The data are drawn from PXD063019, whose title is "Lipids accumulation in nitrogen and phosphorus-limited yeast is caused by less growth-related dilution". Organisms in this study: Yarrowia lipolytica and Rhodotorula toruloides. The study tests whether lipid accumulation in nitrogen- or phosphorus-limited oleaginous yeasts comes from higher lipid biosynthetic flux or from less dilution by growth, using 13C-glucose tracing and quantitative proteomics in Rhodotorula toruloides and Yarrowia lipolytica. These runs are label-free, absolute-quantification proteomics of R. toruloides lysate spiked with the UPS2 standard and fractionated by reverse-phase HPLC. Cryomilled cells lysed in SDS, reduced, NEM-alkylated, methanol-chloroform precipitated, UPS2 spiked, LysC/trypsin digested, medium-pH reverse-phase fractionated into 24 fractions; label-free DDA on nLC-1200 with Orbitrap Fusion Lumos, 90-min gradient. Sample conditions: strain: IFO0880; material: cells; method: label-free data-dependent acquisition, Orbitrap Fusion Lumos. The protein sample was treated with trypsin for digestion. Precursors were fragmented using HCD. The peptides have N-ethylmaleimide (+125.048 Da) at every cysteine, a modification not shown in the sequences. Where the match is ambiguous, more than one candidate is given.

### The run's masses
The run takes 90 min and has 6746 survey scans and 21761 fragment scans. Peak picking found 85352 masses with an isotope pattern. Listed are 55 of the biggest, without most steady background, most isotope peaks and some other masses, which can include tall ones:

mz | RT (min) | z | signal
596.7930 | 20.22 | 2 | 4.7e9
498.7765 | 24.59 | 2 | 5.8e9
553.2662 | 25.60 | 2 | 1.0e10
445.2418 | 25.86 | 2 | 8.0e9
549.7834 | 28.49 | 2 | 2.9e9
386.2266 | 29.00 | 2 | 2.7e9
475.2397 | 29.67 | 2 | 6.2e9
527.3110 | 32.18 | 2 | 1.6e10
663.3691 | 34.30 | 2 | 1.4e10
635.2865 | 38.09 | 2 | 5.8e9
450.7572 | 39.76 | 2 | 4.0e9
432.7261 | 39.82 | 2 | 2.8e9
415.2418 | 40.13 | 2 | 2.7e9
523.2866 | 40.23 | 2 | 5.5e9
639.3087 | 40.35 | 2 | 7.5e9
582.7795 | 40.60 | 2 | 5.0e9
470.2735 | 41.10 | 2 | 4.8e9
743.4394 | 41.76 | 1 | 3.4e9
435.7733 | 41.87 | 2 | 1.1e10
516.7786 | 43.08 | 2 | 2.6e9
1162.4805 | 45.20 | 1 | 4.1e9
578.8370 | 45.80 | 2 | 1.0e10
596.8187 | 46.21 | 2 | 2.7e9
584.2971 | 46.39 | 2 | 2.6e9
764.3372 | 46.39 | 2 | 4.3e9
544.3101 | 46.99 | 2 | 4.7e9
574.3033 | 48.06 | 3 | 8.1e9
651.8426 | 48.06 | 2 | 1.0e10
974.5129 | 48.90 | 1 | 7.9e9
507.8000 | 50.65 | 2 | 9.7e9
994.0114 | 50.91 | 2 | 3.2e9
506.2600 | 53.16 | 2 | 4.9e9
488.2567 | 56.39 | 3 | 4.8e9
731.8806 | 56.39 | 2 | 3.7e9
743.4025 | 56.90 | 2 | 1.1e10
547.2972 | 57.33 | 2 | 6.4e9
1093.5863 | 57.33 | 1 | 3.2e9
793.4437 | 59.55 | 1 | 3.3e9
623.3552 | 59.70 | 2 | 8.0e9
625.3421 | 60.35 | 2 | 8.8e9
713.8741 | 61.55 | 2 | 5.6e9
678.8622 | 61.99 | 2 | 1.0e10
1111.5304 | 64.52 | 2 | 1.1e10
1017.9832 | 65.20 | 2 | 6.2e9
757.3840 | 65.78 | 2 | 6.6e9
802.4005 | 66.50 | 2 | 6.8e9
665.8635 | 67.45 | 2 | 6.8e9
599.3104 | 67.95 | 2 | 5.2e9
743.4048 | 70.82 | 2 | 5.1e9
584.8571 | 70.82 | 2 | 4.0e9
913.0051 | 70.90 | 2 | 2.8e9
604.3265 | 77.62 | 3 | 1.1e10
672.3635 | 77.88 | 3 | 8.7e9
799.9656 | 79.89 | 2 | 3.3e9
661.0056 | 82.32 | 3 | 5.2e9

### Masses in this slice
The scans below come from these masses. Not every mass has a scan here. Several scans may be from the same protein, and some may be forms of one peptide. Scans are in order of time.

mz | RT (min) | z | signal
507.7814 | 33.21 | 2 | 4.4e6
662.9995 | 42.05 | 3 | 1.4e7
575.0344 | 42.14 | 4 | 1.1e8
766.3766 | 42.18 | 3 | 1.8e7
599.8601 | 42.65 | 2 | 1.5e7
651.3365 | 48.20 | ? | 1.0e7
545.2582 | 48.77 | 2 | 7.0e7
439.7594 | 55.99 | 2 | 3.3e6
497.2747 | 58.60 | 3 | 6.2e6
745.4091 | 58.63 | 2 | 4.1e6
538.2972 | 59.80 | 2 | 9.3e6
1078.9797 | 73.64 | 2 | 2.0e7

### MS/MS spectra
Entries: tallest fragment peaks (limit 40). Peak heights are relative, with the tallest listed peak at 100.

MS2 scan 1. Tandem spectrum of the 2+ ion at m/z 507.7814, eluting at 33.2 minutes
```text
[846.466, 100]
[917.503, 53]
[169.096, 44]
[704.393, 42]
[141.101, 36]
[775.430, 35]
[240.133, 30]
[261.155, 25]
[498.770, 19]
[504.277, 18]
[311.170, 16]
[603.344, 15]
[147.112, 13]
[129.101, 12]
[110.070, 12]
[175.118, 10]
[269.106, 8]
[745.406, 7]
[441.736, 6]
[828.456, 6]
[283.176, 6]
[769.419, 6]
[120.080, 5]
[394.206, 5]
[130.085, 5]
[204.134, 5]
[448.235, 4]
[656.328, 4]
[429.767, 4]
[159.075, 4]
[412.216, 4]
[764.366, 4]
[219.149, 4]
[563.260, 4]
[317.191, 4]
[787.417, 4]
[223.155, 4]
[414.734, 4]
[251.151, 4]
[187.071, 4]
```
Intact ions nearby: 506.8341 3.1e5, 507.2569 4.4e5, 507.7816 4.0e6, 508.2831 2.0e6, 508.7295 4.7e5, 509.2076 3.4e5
Peptide call: PAAATVSLER
P(correct): 0.99
Ion assignments:
```text
[846.466, 100] y8
[917.503, 53] y9
[169.096, 44] b2
[704.393, 42] y6
[141.101, 36] a2
[775.430, 35] y7
[240.133, 30] b3
[261.155, 25] unknown
[498.770, 19] unknown
[504.277, 18] y4
[311.170, 16] b4
[603.344, 15] y5
[147.112, 13] unknown
[129.101, 12] unknown
[110.070, 12] unknown
[175.118, 10] y1
[269.106, 8] unknown
[745.406, 7] unknown
[441.736, 6] unknown
[828.456, 6] y8-18
[283.176, 6] a4
[769.419, 6] unknown
[120.080, 5] unknown
[394.206, 5] b5-18
[130.085, 5] unknown
[204.134, 5] unknown
[448.235, 4] unknown
[656.328, 4] unknown
[429.767, 4] unknown
[159.075, 4] unknown
[412.216, 4] b5
[764.366, 4] unknown
[219.149, 4] unknown
[563.260, 4] unknown
[317.191, 4] unknown
[787.417, 4] unknown
[223.155, 4] unknown
[414.734, 4] y8-18^2+
[251.151, 4] unknown
[187.071, 4] unknown
```

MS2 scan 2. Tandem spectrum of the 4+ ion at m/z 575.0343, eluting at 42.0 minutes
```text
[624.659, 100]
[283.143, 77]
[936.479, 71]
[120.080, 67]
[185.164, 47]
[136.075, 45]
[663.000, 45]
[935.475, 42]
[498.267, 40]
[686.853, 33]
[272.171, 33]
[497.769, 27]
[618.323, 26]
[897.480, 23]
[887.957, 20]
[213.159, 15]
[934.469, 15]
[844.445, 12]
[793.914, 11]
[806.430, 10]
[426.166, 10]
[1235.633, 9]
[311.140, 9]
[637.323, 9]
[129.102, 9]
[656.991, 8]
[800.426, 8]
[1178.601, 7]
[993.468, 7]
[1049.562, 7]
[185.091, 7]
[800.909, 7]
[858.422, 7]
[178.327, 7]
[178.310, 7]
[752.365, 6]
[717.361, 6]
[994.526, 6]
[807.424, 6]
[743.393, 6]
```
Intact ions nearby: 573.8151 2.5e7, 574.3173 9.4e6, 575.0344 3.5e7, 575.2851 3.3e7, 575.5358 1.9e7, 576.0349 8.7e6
Peptide call: FYDPSTTIHGPSPPSSKPEPR
P(correct): 0.99
Ion assignments:
```text
[624.659, 100] y18^3+
[283.143, 77] a2
[936.479, 71] y18^2+
[120.080, 67] F immonium
[185.164, 47] unknown
[136.075, 45] Y immonium
[663.000, 45] y19^3+
[935.475, 42] unknown
[498.267, 40] y4
[686.853, 33] y13^2+
[272.171, 33] y2
[497.769, 27] y9^2+
[618.323, 26] y12^2+
[897.480, 23] y8
[887.957, 20] y17^2+
[213.159, 15] unknown
[934.469, 15] unknown
[844.445, 12] y16^2+
[793.914, 11] y15^2+
[806.430, 10] unknown
[426.166, 10] b3
[1235.633, 9] y12
[311.140, 9] b2
[637.323, 9] unknown
[129.102, 9] unknown
[656.991, 8] unknown
[800.426, 8] y7
[1178.601, 7] unknown
[993.468, 7] unknown
[1049.562, 7] unknown
[185.091, 7] int PS
[800.909, 7] unknown
[858.422, 7] unknown
[178.327, 7] unknown
[178.310, 7] unknown
[752.365, 6] unknown
[717.361, 6] y20^3+
[994.526, 6] y9
[807.424, 6] unknown
[743.393, 6] y14^2+
```

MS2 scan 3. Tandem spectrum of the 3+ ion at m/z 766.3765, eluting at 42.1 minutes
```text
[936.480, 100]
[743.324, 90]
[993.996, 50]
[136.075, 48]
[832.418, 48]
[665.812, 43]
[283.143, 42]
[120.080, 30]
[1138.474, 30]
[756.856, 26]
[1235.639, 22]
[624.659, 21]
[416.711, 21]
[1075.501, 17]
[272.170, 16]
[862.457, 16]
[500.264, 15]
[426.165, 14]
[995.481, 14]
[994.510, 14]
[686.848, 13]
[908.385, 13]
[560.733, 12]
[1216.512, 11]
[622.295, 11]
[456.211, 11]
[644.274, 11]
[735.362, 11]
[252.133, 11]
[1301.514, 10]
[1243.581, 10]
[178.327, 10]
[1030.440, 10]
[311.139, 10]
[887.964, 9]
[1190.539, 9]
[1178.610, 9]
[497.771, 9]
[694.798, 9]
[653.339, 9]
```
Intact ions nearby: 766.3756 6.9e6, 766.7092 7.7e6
The same neutral mass as scan 2, at another charge and at about the same time. The peaks in common include scan 2's b3, y2, y9^2+, y12, y13^2+, y17^2+, y18^2+ and y18^3+.
Peptide call: FYDPSTTIHGPSPPSSKPEPR
P(correct): 0.90
Ion assignments:
```text
[936.480, 100] y18^2+
[743.324, 90] unknown
[993.996, 50] y19^2+
[136.075, 48] Y immonium
[832.418, 48] unknown
[665.812, 43] unknown
[283.143, 42] a2
[120.080, 30] F immonium
[1138.474, 30] unknown
[756.856, 26] unknown
[1235.639, 22] y12
[624.659, 21] y18^3+
[416.711, 21] unknown
[1075.501, 17] unknown
[272.170, 16] y2
[862.457, 16] unknown
[500.264, 15] unknown
[426.165, 14] b3
[995.481, 14] unknown
[994.510, 14] unknown
[686.848, 13] y13^2+
[908.385, 13] unknown
[560.733, 12] unknown
[1216.512, 11] unknown
[622.295, 11] unknown
[456.211, 11] unknown
[644.274, 11] unknown
[735.362, 11] unknown
[252.133, 11] unknown
[1301.514, 10] unknown
[1243.581, 10] unknown
[178.327, 10] unknown
[1030.440, 10] unknown
[311.139, 10] b2
[887.964, 9] y17^2+
[1190.539, 9] unknown
[1178.610, 9] y11
[497.771, 9] y9^2+
[694.798, 9] unknown
[653.339, 9] unknown
```

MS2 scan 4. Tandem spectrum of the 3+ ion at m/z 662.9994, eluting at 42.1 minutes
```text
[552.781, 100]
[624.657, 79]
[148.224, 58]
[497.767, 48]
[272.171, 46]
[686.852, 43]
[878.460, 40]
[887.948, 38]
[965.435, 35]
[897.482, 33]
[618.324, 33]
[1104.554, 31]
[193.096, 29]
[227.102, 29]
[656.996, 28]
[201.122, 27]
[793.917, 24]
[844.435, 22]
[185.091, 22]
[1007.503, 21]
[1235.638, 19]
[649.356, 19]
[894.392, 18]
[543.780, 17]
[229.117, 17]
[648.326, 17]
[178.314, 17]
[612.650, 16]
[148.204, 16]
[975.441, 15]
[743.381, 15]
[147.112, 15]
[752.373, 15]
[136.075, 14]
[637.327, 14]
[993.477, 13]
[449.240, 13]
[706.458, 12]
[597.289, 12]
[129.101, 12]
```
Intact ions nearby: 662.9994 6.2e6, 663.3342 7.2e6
Compared with scan 3, this peptide measures about 310.13 Da lighter. Shared peaks include that scan's y2, y9^2+, y12, y13^2+, y17^2+ and y18^3+.
Peptide call: DPSTTIHGPSPPSSKPEPR
P(correct): 0.99
Ion assignments:
```text
[552.781, 100] unknown
[624.657, 79] y18^3+
[148.224, 58] unknown
[497.767, 48] y9^2+
[272.171, 46] y2
[686.852, 43] y13^2+
[878.460, 40] unknown
[887.948, 38] y17^2+
[965.435, 35] unknown
[897.482, 33] y8
[618.324, 33] y12^2+
[1104.554, 31] unknown
[193.096, 29] unknown
[227.102, 29] unknown
[656.996, 28] precursor-18^3+
[201.122, 27] unknown
[793.917, 24] y15^2+
[844.435, 22] y16^2+
[185.091, 22] a2
[1007.503, 21] unknown
[1235.638, 19] y12
[649.356, 19] unknown
[894.392, 18] unknown
[543.780, 17] unknown
[229.117, 17] unknown
[648.326, 17] unknown
[178.314, 17] unknown
[612.650, 16] unknown
[148.204, 16] unknown
[975.441, 15] b10-18
[743.381, 15] y14^2+
[147.112, 15] unknown
[752.373, 15] unknown
[136.075, 14] unknown
[637.327, 14] int PSTTIH
[993.477, 13] b10
[449.240, 13] y8^2+
[706.458, 12] unknown
[597.289, 12] b6-18
[129.101, 12] unknown
```

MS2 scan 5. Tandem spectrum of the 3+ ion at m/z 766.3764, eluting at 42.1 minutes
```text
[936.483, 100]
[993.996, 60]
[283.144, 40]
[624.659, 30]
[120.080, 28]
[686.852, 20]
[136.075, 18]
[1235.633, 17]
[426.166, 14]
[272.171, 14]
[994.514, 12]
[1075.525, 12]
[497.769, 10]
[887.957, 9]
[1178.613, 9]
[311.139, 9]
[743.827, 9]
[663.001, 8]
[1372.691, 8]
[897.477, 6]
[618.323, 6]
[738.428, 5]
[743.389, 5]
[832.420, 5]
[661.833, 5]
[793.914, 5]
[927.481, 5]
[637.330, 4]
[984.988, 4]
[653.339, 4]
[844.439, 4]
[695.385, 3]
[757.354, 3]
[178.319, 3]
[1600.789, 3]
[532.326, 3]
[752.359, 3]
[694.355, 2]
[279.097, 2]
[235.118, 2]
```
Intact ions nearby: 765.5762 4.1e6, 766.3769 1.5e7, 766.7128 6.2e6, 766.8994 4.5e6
Same precursor as scan 3 and at about the same time. Recurring here: that scan's y9^2+, y11, y12, y13^2+, y17^2+, y18^2+, y18^3+ and y19^2+.
Peptide call: FYDPSTTIHGPSPPSSKPEPR
P(correct): 0.99
Ion assignments:
```text
[936.483, 100] y18^2+
[993.996, 60] y19^2+
[283.144, 40] a2
[624.659, 30] y18^3+
[120.080, 28] F immonium
[686.852, 20] y13^2+
[136.075, 18] Y immonium
[1235.633, 17] y12
[426.166, 14] b3
[272.171, 14] y2
[994.514, 12] unknown
[1075.525, 12] y20^2+
[497.769, 10] y9^2+
[887.957, 9] y17^2+
[1178.613, 9] y11
[311.139, 9] b2
[743.827, 9] unknown
[663.001, 8] y19^3+
[1372.691, 8] y13
[897.477, 6] y8
[618.323, 6] y12^2+
[738.428, 5] unknown
[743.389, 5] y14^2+
[832.420, 5] unknown
[661.833, 5] unknown
[793.914, 5] y15^2+
[927.481, 5] y18-18^2+
[637.330, 4] int PSTTIH
[984.988, 4] y19-18^2+
[653.339, 4] unknown
[844.439, 4] y16^2+
[695.385, 3] y6-18
[757.354, 3] unknown
[178.319, 3] unknown
[1600.789, 3] unknown
[532.326, 3] unknown
[752.359, 3] unknown
[694.355, 2] unknown
[279.097, 2] int YD
[235.118, 2] unknown
```

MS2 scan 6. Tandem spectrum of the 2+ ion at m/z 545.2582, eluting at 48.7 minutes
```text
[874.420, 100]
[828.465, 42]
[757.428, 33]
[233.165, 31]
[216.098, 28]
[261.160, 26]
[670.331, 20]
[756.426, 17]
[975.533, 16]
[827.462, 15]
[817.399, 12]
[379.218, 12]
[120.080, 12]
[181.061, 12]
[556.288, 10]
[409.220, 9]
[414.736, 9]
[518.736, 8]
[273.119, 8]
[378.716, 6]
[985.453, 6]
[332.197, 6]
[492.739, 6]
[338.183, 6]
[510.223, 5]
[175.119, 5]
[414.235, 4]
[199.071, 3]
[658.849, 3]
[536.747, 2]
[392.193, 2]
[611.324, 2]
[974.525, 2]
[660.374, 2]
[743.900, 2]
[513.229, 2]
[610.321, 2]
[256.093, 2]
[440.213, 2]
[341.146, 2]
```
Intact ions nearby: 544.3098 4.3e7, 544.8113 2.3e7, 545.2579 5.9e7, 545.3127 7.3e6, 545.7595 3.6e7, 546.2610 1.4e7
Peptide call: SQGFNFAYR
P(correct): 0.99
Ion assignments:
```text
[874.420, 100] y7
[828.465, 42] unknown
[757.428, 33] unknown
[233.165, 31] unknown
[216.098, 28] b2
[261.160, 26] unknown
[670.331, 20] y5
[756.426, 17] unknown
[975.533, 16] unknown
[827.462, 15] unknown
[817.399, 12] y6
[379.218, 12] unknown
[120.080, 12] F immonium
[181.061, 12] unknown
[556.288, 10] y4
[409.220, 9] y3
[414.736, 9] unknown
[518.736, 8] unknown
[273.119, 8] b3
[378.716, 6] unknown
[985.453, 6] y8-17
[332.197, 6] unknown
[492.739, 6] unknown
[338.183, 6] y2
[510.223, 5] unknown
[175.119, 5] y1
[414.235, 4] unknown
[199.071, 3] b2-17
[658.849, 3] unknown
[536.747, 2] precursor-17^2+
[392.193, 2] y3-17
[611.324, 2] unknown
[974.525, 2] unknown
[660.374, 2] unknown
[743.900, 2] unknown
[513.229, 2] unknown
[610.321, 2] unknown
[256.093, 2] b3-17
[440.213, 2] unknown
[341.146, 2] unknown
```
Apparently also in the isolation window: IFAPNEVVAK, 2+, precursor 544.31. Ions: b2 = 261.16; b3 = 332.20; y7 = 756.43; y8 = 827.46; y9 = 974.53

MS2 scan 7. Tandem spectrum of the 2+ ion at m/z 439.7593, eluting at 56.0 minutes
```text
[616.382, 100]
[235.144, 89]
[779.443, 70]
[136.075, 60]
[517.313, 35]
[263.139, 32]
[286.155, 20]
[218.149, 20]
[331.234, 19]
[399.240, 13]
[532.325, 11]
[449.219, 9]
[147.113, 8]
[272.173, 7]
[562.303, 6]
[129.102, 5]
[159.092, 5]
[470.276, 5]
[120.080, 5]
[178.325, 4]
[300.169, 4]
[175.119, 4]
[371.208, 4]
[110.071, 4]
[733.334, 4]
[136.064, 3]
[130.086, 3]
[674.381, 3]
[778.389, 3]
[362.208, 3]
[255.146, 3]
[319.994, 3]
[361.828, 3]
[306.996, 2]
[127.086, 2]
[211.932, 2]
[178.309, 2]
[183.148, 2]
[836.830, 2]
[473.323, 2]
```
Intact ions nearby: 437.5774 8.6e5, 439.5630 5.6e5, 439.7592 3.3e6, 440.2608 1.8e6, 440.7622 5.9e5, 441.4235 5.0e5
Peptide call: VYVWLAK
P(correct): 0.99
Ion assignments:
```text
[616.382, 100] y5
[235.144, 89] a2
[779.443, 70] y6
[136.075, 60] Y immonium
[517.313, 35] y4
[263.139, 32] b2
[286.155, 20] int VW
[218.149, 20] y2
[331.234, 19] y3
[399.240, 13] int VWL
[532.325, 11] unknown
[449.219, 9] int YVW
[147.113, 8] y1
[272.173, 7] int WL-28
[562.303, 6] int YVWL
[129.102, 5] y1-18
[159.092, 5] W immonium
[470.276, 5] int VWLA
[120.080, 5] unknown
[178.325, 4] unknown
[300.169, 4] int WL
[175.119, 4] unknown
[371.208, 4] int WLA
[110.071, 4] unknown
[733.334, 4] unknown
[136.064, 3] unknown
[130.086, 3] y1-17
[674.381, 3] unknown
[778.389, 3] unknown
[362.208, 3] b3
[255.146, 3] unknown
[319.994, 3] unknown
[361.828, 3] unknown
[306.996, 2] unknown
[127.086, 2] unknown
[211.932, 2] unknown
[178.309, 2] unknown
[183.148, 2] unknown
[836.830, 2] unknown
[473.323, 2] unknown
```

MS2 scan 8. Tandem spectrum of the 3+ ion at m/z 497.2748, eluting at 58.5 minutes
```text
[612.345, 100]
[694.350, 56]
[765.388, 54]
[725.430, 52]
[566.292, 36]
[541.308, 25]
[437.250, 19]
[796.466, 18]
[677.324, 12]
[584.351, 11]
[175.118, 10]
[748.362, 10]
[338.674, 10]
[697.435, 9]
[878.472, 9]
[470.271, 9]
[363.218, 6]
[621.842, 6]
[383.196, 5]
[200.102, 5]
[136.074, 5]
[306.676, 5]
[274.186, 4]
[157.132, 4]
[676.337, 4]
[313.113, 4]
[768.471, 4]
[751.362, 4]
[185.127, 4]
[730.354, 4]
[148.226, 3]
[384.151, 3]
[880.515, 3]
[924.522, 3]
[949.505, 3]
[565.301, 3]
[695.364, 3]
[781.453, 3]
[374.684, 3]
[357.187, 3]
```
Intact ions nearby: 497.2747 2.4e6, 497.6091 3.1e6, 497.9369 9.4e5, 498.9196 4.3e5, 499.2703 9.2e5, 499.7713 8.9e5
Peptide call: RAELAALAQEYVR
P(correct): 0.99
Ion assignments:
```text
[612.345, 100] b6
[694.350, 56] y5
[765.388, 54] y6
[725.430, 52] b7
[566.292, 36] y4
[541.308, 25] b5
[437.250, 19] y3
[796.466, 18] b8
[677.324, 12] y5-17
[584.351, 11] a6
[175.118, 10] y1
[748.362, 10] y6-17
[338.674, 10] y5-18^2+
[697.435, 9] a7
[878.472, 9] y7
[470.271, 9] b4
[363.218, 6] b7^2+
[621.842, 6] unknown
[383.196, 5] y6^2+
[200.102, 5] int AQ
[136.074, 5] Y immonium
[306.676, 5] b6^2+
[274.186, 4] y2
[157.132, 4] int LA-28
[676.337, 4] y5-18
[313.113, 4] unknown
[768.471, 4] a8
[751.362, 4] unknown
[185.127, 4] int LA
[730.354, 4] unknown
[148.226, 3] unknown
[384.151, 3] unknown
[880.515, 3] unknown
[924.522, 3] b9
[949.505, 3] y8
[565.301, 3] unknown
[695.364, 3] unknown
[781.453, 3] unknown
[374.684, 3] y6-17^2+
[357.187, 3] b3
```

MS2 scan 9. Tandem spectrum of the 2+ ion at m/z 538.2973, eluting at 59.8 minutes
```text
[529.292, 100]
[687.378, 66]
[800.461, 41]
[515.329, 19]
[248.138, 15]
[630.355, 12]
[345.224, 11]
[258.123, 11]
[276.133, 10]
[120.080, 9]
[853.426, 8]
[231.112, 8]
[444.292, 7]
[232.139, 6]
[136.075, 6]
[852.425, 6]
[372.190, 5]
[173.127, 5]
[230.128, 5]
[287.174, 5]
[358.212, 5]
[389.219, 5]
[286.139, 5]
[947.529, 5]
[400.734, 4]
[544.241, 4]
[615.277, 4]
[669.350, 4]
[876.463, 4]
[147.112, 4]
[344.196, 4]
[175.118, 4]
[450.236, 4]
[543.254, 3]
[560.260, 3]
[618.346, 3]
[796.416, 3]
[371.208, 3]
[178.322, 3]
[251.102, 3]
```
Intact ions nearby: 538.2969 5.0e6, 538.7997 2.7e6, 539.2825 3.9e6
Peptide call: QFIGDAVLGR
P(correct): 0.99
Ion assignments:
```text
[529.292, 100] precursor-18^2+
[687.378, 66] y7
[800.461, 41] y8
[515.329, 19] y5
[248.138, 15] a2
[630.355, 12] y6
[345.224, 11] y3
[258.123, 11] b2-18
[276.133, 10] b2
[120.080, 9] F immonium
[853.426, 8] unknown
[231.112, 8] unknown
[444.292, 7] y4
[232.139, 6] y2
[136.075, 6] unknown
[852.425, 6] unknown
[372.190, 5] b3-17
[173.127, 5] unknown
[230.128, 5] unknown
[287.174, 5] unknown
[358.212, 5] unknown
[389.219, 5] b3
[286.139, 5] int IGD
[947.529, 5] y9
[400.734, 4] y8^2+
[544.241, 4] b5-17
[615.277, 4] b6-17
[669.350, 4] unknown
[876.463, 4] unknown
[147.112, 4] unknown
[344.196, 4] y7^2+
[175.118, 4] y1
[450.236, 4] unknown
[543.254, 3] b5-18
[560.260, 3] unknown
[618.346, 3] unknown
[796.416, 3] unknown
[371.208, 3] b3-18
[178.322, 3] unknown
[251.102, 3] unknown
```

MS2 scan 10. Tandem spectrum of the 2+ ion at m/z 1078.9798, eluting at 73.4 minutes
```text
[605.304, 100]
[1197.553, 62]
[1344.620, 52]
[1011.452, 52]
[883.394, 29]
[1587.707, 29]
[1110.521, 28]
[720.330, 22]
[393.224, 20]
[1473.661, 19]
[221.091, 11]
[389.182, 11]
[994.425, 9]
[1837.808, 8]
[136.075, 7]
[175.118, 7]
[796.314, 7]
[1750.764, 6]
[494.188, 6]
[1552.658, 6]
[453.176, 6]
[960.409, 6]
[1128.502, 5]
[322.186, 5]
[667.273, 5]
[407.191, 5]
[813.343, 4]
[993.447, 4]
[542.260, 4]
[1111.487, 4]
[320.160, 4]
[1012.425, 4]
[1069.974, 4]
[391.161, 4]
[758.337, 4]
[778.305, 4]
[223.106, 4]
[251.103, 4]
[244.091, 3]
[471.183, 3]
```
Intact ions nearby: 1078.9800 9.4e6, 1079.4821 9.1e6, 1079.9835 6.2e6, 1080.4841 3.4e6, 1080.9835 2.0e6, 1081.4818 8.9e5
Peptide call: YGVSYNEFSVQYDPDAFR
P(correct): 0.99
Ion assignments:
```text
[605.304, 100] y5
[1197.553, 62] y10
[1344.620, 52] y11
[1011.452, 52] y8
[883.394, 29] y7
[1587.707, 29] y13
[1110.521, 28] y9
[720.330, 22] y6
[393.224, 20] y3
[1473.661, 19] y12
[221.091, 11] b2
[389.182, 11] b4-18
[994.425, 9] y8-17
[1837.808, 8] y15
[136.075, 7] Y immonium
[175.118, 7] y1
[796.314, 7] b7-17
[1750.764, 6] y14
[494.188, 6] int SYNE
[1552.658, 6] b13
[453.176, 6] unknown
[960.409, 6] b8
[1128.502, 5] b10-18
[322.186, 5] y2
[667.273, 5] b6-17
[407.191, 5] b4
[813.343, 4] b7
[993.447, 4] y8-18
[542.260, 4] unknown
[1111.487, 4] unknown
[320.160, 4] b3
[1012.425, 4] unknown
[1069.974, 4] precursor-18^2+
[391.161, 4] int NEF
[758.337, 4] unknown
[778.305, 4] unknown
[223.106, 4] int SY-28
[251.103, 4] int SY
[244.091, 3] int NE
[471.183, 3] unknown
```

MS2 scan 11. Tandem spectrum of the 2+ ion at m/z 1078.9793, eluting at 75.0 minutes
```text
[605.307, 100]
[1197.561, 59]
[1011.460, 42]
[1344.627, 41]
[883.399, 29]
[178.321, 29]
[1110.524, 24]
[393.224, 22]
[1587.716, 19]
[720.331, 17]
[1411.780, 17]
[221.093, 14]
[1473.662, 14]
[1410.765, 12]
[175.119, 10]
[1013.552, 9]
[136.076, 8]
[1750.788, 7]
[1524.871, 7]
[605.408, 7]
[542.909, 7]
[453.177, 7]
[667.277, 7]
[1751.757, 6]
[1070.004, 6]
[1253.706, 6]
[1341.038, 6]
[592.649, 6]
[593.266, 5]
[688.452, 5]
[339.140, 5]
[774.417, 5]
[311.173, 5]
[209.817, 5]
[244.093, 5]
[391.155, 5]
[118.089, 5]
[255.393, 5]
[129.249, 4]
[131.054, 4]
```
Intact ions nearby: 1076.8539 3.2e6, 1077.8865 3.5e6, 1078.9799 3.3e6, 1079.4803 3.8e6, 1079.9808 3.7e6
The same precursor as scan 10, but 2 min later. Shared peaks include that scan's y7, y8, y9, y10, y11, y12, y13 and y14.
Peptide call: YGVSYNEFSVQYDPDAFR
P(correct): 0.99
Ion assignments:
```text
[605.307, 100] y5
[1197.561, 59] y10
[1011.460, 42] y8
[1344.627, 41] y11
[883.399, 29] y7
[178.321, 29] unknown
[1110.524, 24] y9
[393.224, 22] y3
[1587.716, 19] y13
[720.331, 17] y6
[1411.780, 17] unknown
[221.093, 14] b2
[1473.662, 14] y12
[1410.765, 12] unknown
[175.119, 10] y1
[1013.552, 9] unknown
[136.076, 8] Y immonium
[1750.788, 7] y14
[1524.871, 7] unknown
[605.408, 7] unknown
[542.909, 7] unknown
[453.177, 7] unknown
[667.277, 7] b6-17
[1751.757, 6] unknown
[1070.004, 6] unknown
[1253.706, 6] unknown
[1341.038, 6] unknown
[592.649, 6] unknown
[593.266, 5] unknown
[688.452, 5] unknown
[339.140, 5] unknown
[774.417, 5] unknown
[311.173, 5] unknown
[209.817, 5] unknown
[244.093, 5] int NE
[391.155, 5] unknown
[118.089, 5] unknown
[255.393, 5] unknown
[129.249, 4] unknown
[131.054, 4] unknown
```

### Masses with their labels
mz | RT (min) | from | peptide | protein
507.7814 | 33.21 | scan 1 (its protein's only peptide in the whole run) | PAAATVSLER | RHTO0S18e00496g1_1 (A0A061BGF1) (rests on one peptide)
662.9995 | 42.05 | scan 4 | DPSTTIHGPSPPSSKPEPR | Ubiquitin-related modifier 1 (A0A0K3CRM3)
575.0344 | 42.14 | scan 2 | FYDPSTTIHGPSPPSSKPEPR | Ubiquitin-related modifier 1 (A0A0K3CRM3)
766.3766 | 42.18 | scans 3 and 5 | FYDPSTTIHGPSPPSSKPEPR | Ubiquitin-related modifier 1 (A0A0K3CRM3)
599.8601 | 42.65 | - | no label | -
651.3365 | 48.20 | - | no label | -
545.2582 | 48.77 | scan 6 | SQGFNFAYR | BY PROTMAP: gi|647403498|emb|CDR49612.1| RHTO0S28e01662g1_1 [Rhodosporidium toruloides] (A0A0K3CD26)
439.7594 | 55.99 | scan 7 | VYVWLAK | BY PROTMAP: gi|472582356|gb|EMS20048.1| cell division control protein 23 [Rhodosporidium toruloides NP11] gi|647400260|emb|CDR45565.1| RHTO0S11e02036g1_1 [Rhodosporidium toruloides] (A0A0K3CB45)
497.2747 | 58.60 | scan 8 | RAELAALAQEYVR | BY PROTMAP: gi|472582356|gb|EMS20048.1| cell division control protein 23 [Rhodosporidium toruloides NP11] gi|647400260|emb|CDR45565.1| RHTO0S11e02036g1_1 [Rhodosporidium toruloides] (A0A0K3CB45)
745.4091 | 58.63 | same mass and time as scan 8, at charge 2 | RAELAALAQEYVR | BY PROTMAP: gi|472582356|gb|EMS20048.1| cell division control protein 23 [Rhodosporidium toruloides NP11] gi|647400260|emb|CDR45565.1| RHTO0S11e02036g1_1 [Rhodosporidium toruloides] (A0A0K3CB45)
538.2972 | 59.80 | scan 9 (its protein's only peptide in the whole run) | QFIGDAVLGR | Origin recognition complex subunit 1 (A0A0K3CGZ0) (rests on one peptide)
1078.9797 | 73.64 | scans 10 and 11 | YGVSYNEFSVQYDPDAFR | BY PROTMAP: gi|647403498|emb|CDR49612.1| RHTO0S28e01662g1_1 [Rhodosporidium toruloides] (A0A0K3CD26)

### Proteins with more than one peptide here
- Scans 2, 3, 4 and 5: 2 peptides of Ubiquitin-related modifier 1 (FGENESH: predicted gene_17.71, A0A0K3CRM3). These scans cover residues 31-51 of its 127 residues.
- Scans 6, 10 and 11: 2 peptides of BY PROTMAP: gi|647403498|emb|CDR49612.1| RHTO0S28e01662g1_1 [Rhodosporidium toruloides] (FGENESH: predicted gene_5.199, A0A0K3CD26). These scans cover residues 347-364 and 456-464 of its 757 residues.
- Scans 7 and 8: 2 peptides of BY PROTMAP: gi|472582356|gb|EMS20048.1| cell division control protein 23 [Rhodosporidium toruloides NP11] gi|647400260|emb|CDR45565.1| RHTO0S11e02036g1_1 [Rhodosporidium toruloides] (FGENESH: predicted gene_3.72, A0A0K3CB45). These scans cover residues 442-454 and 641-647 of its 705 residues.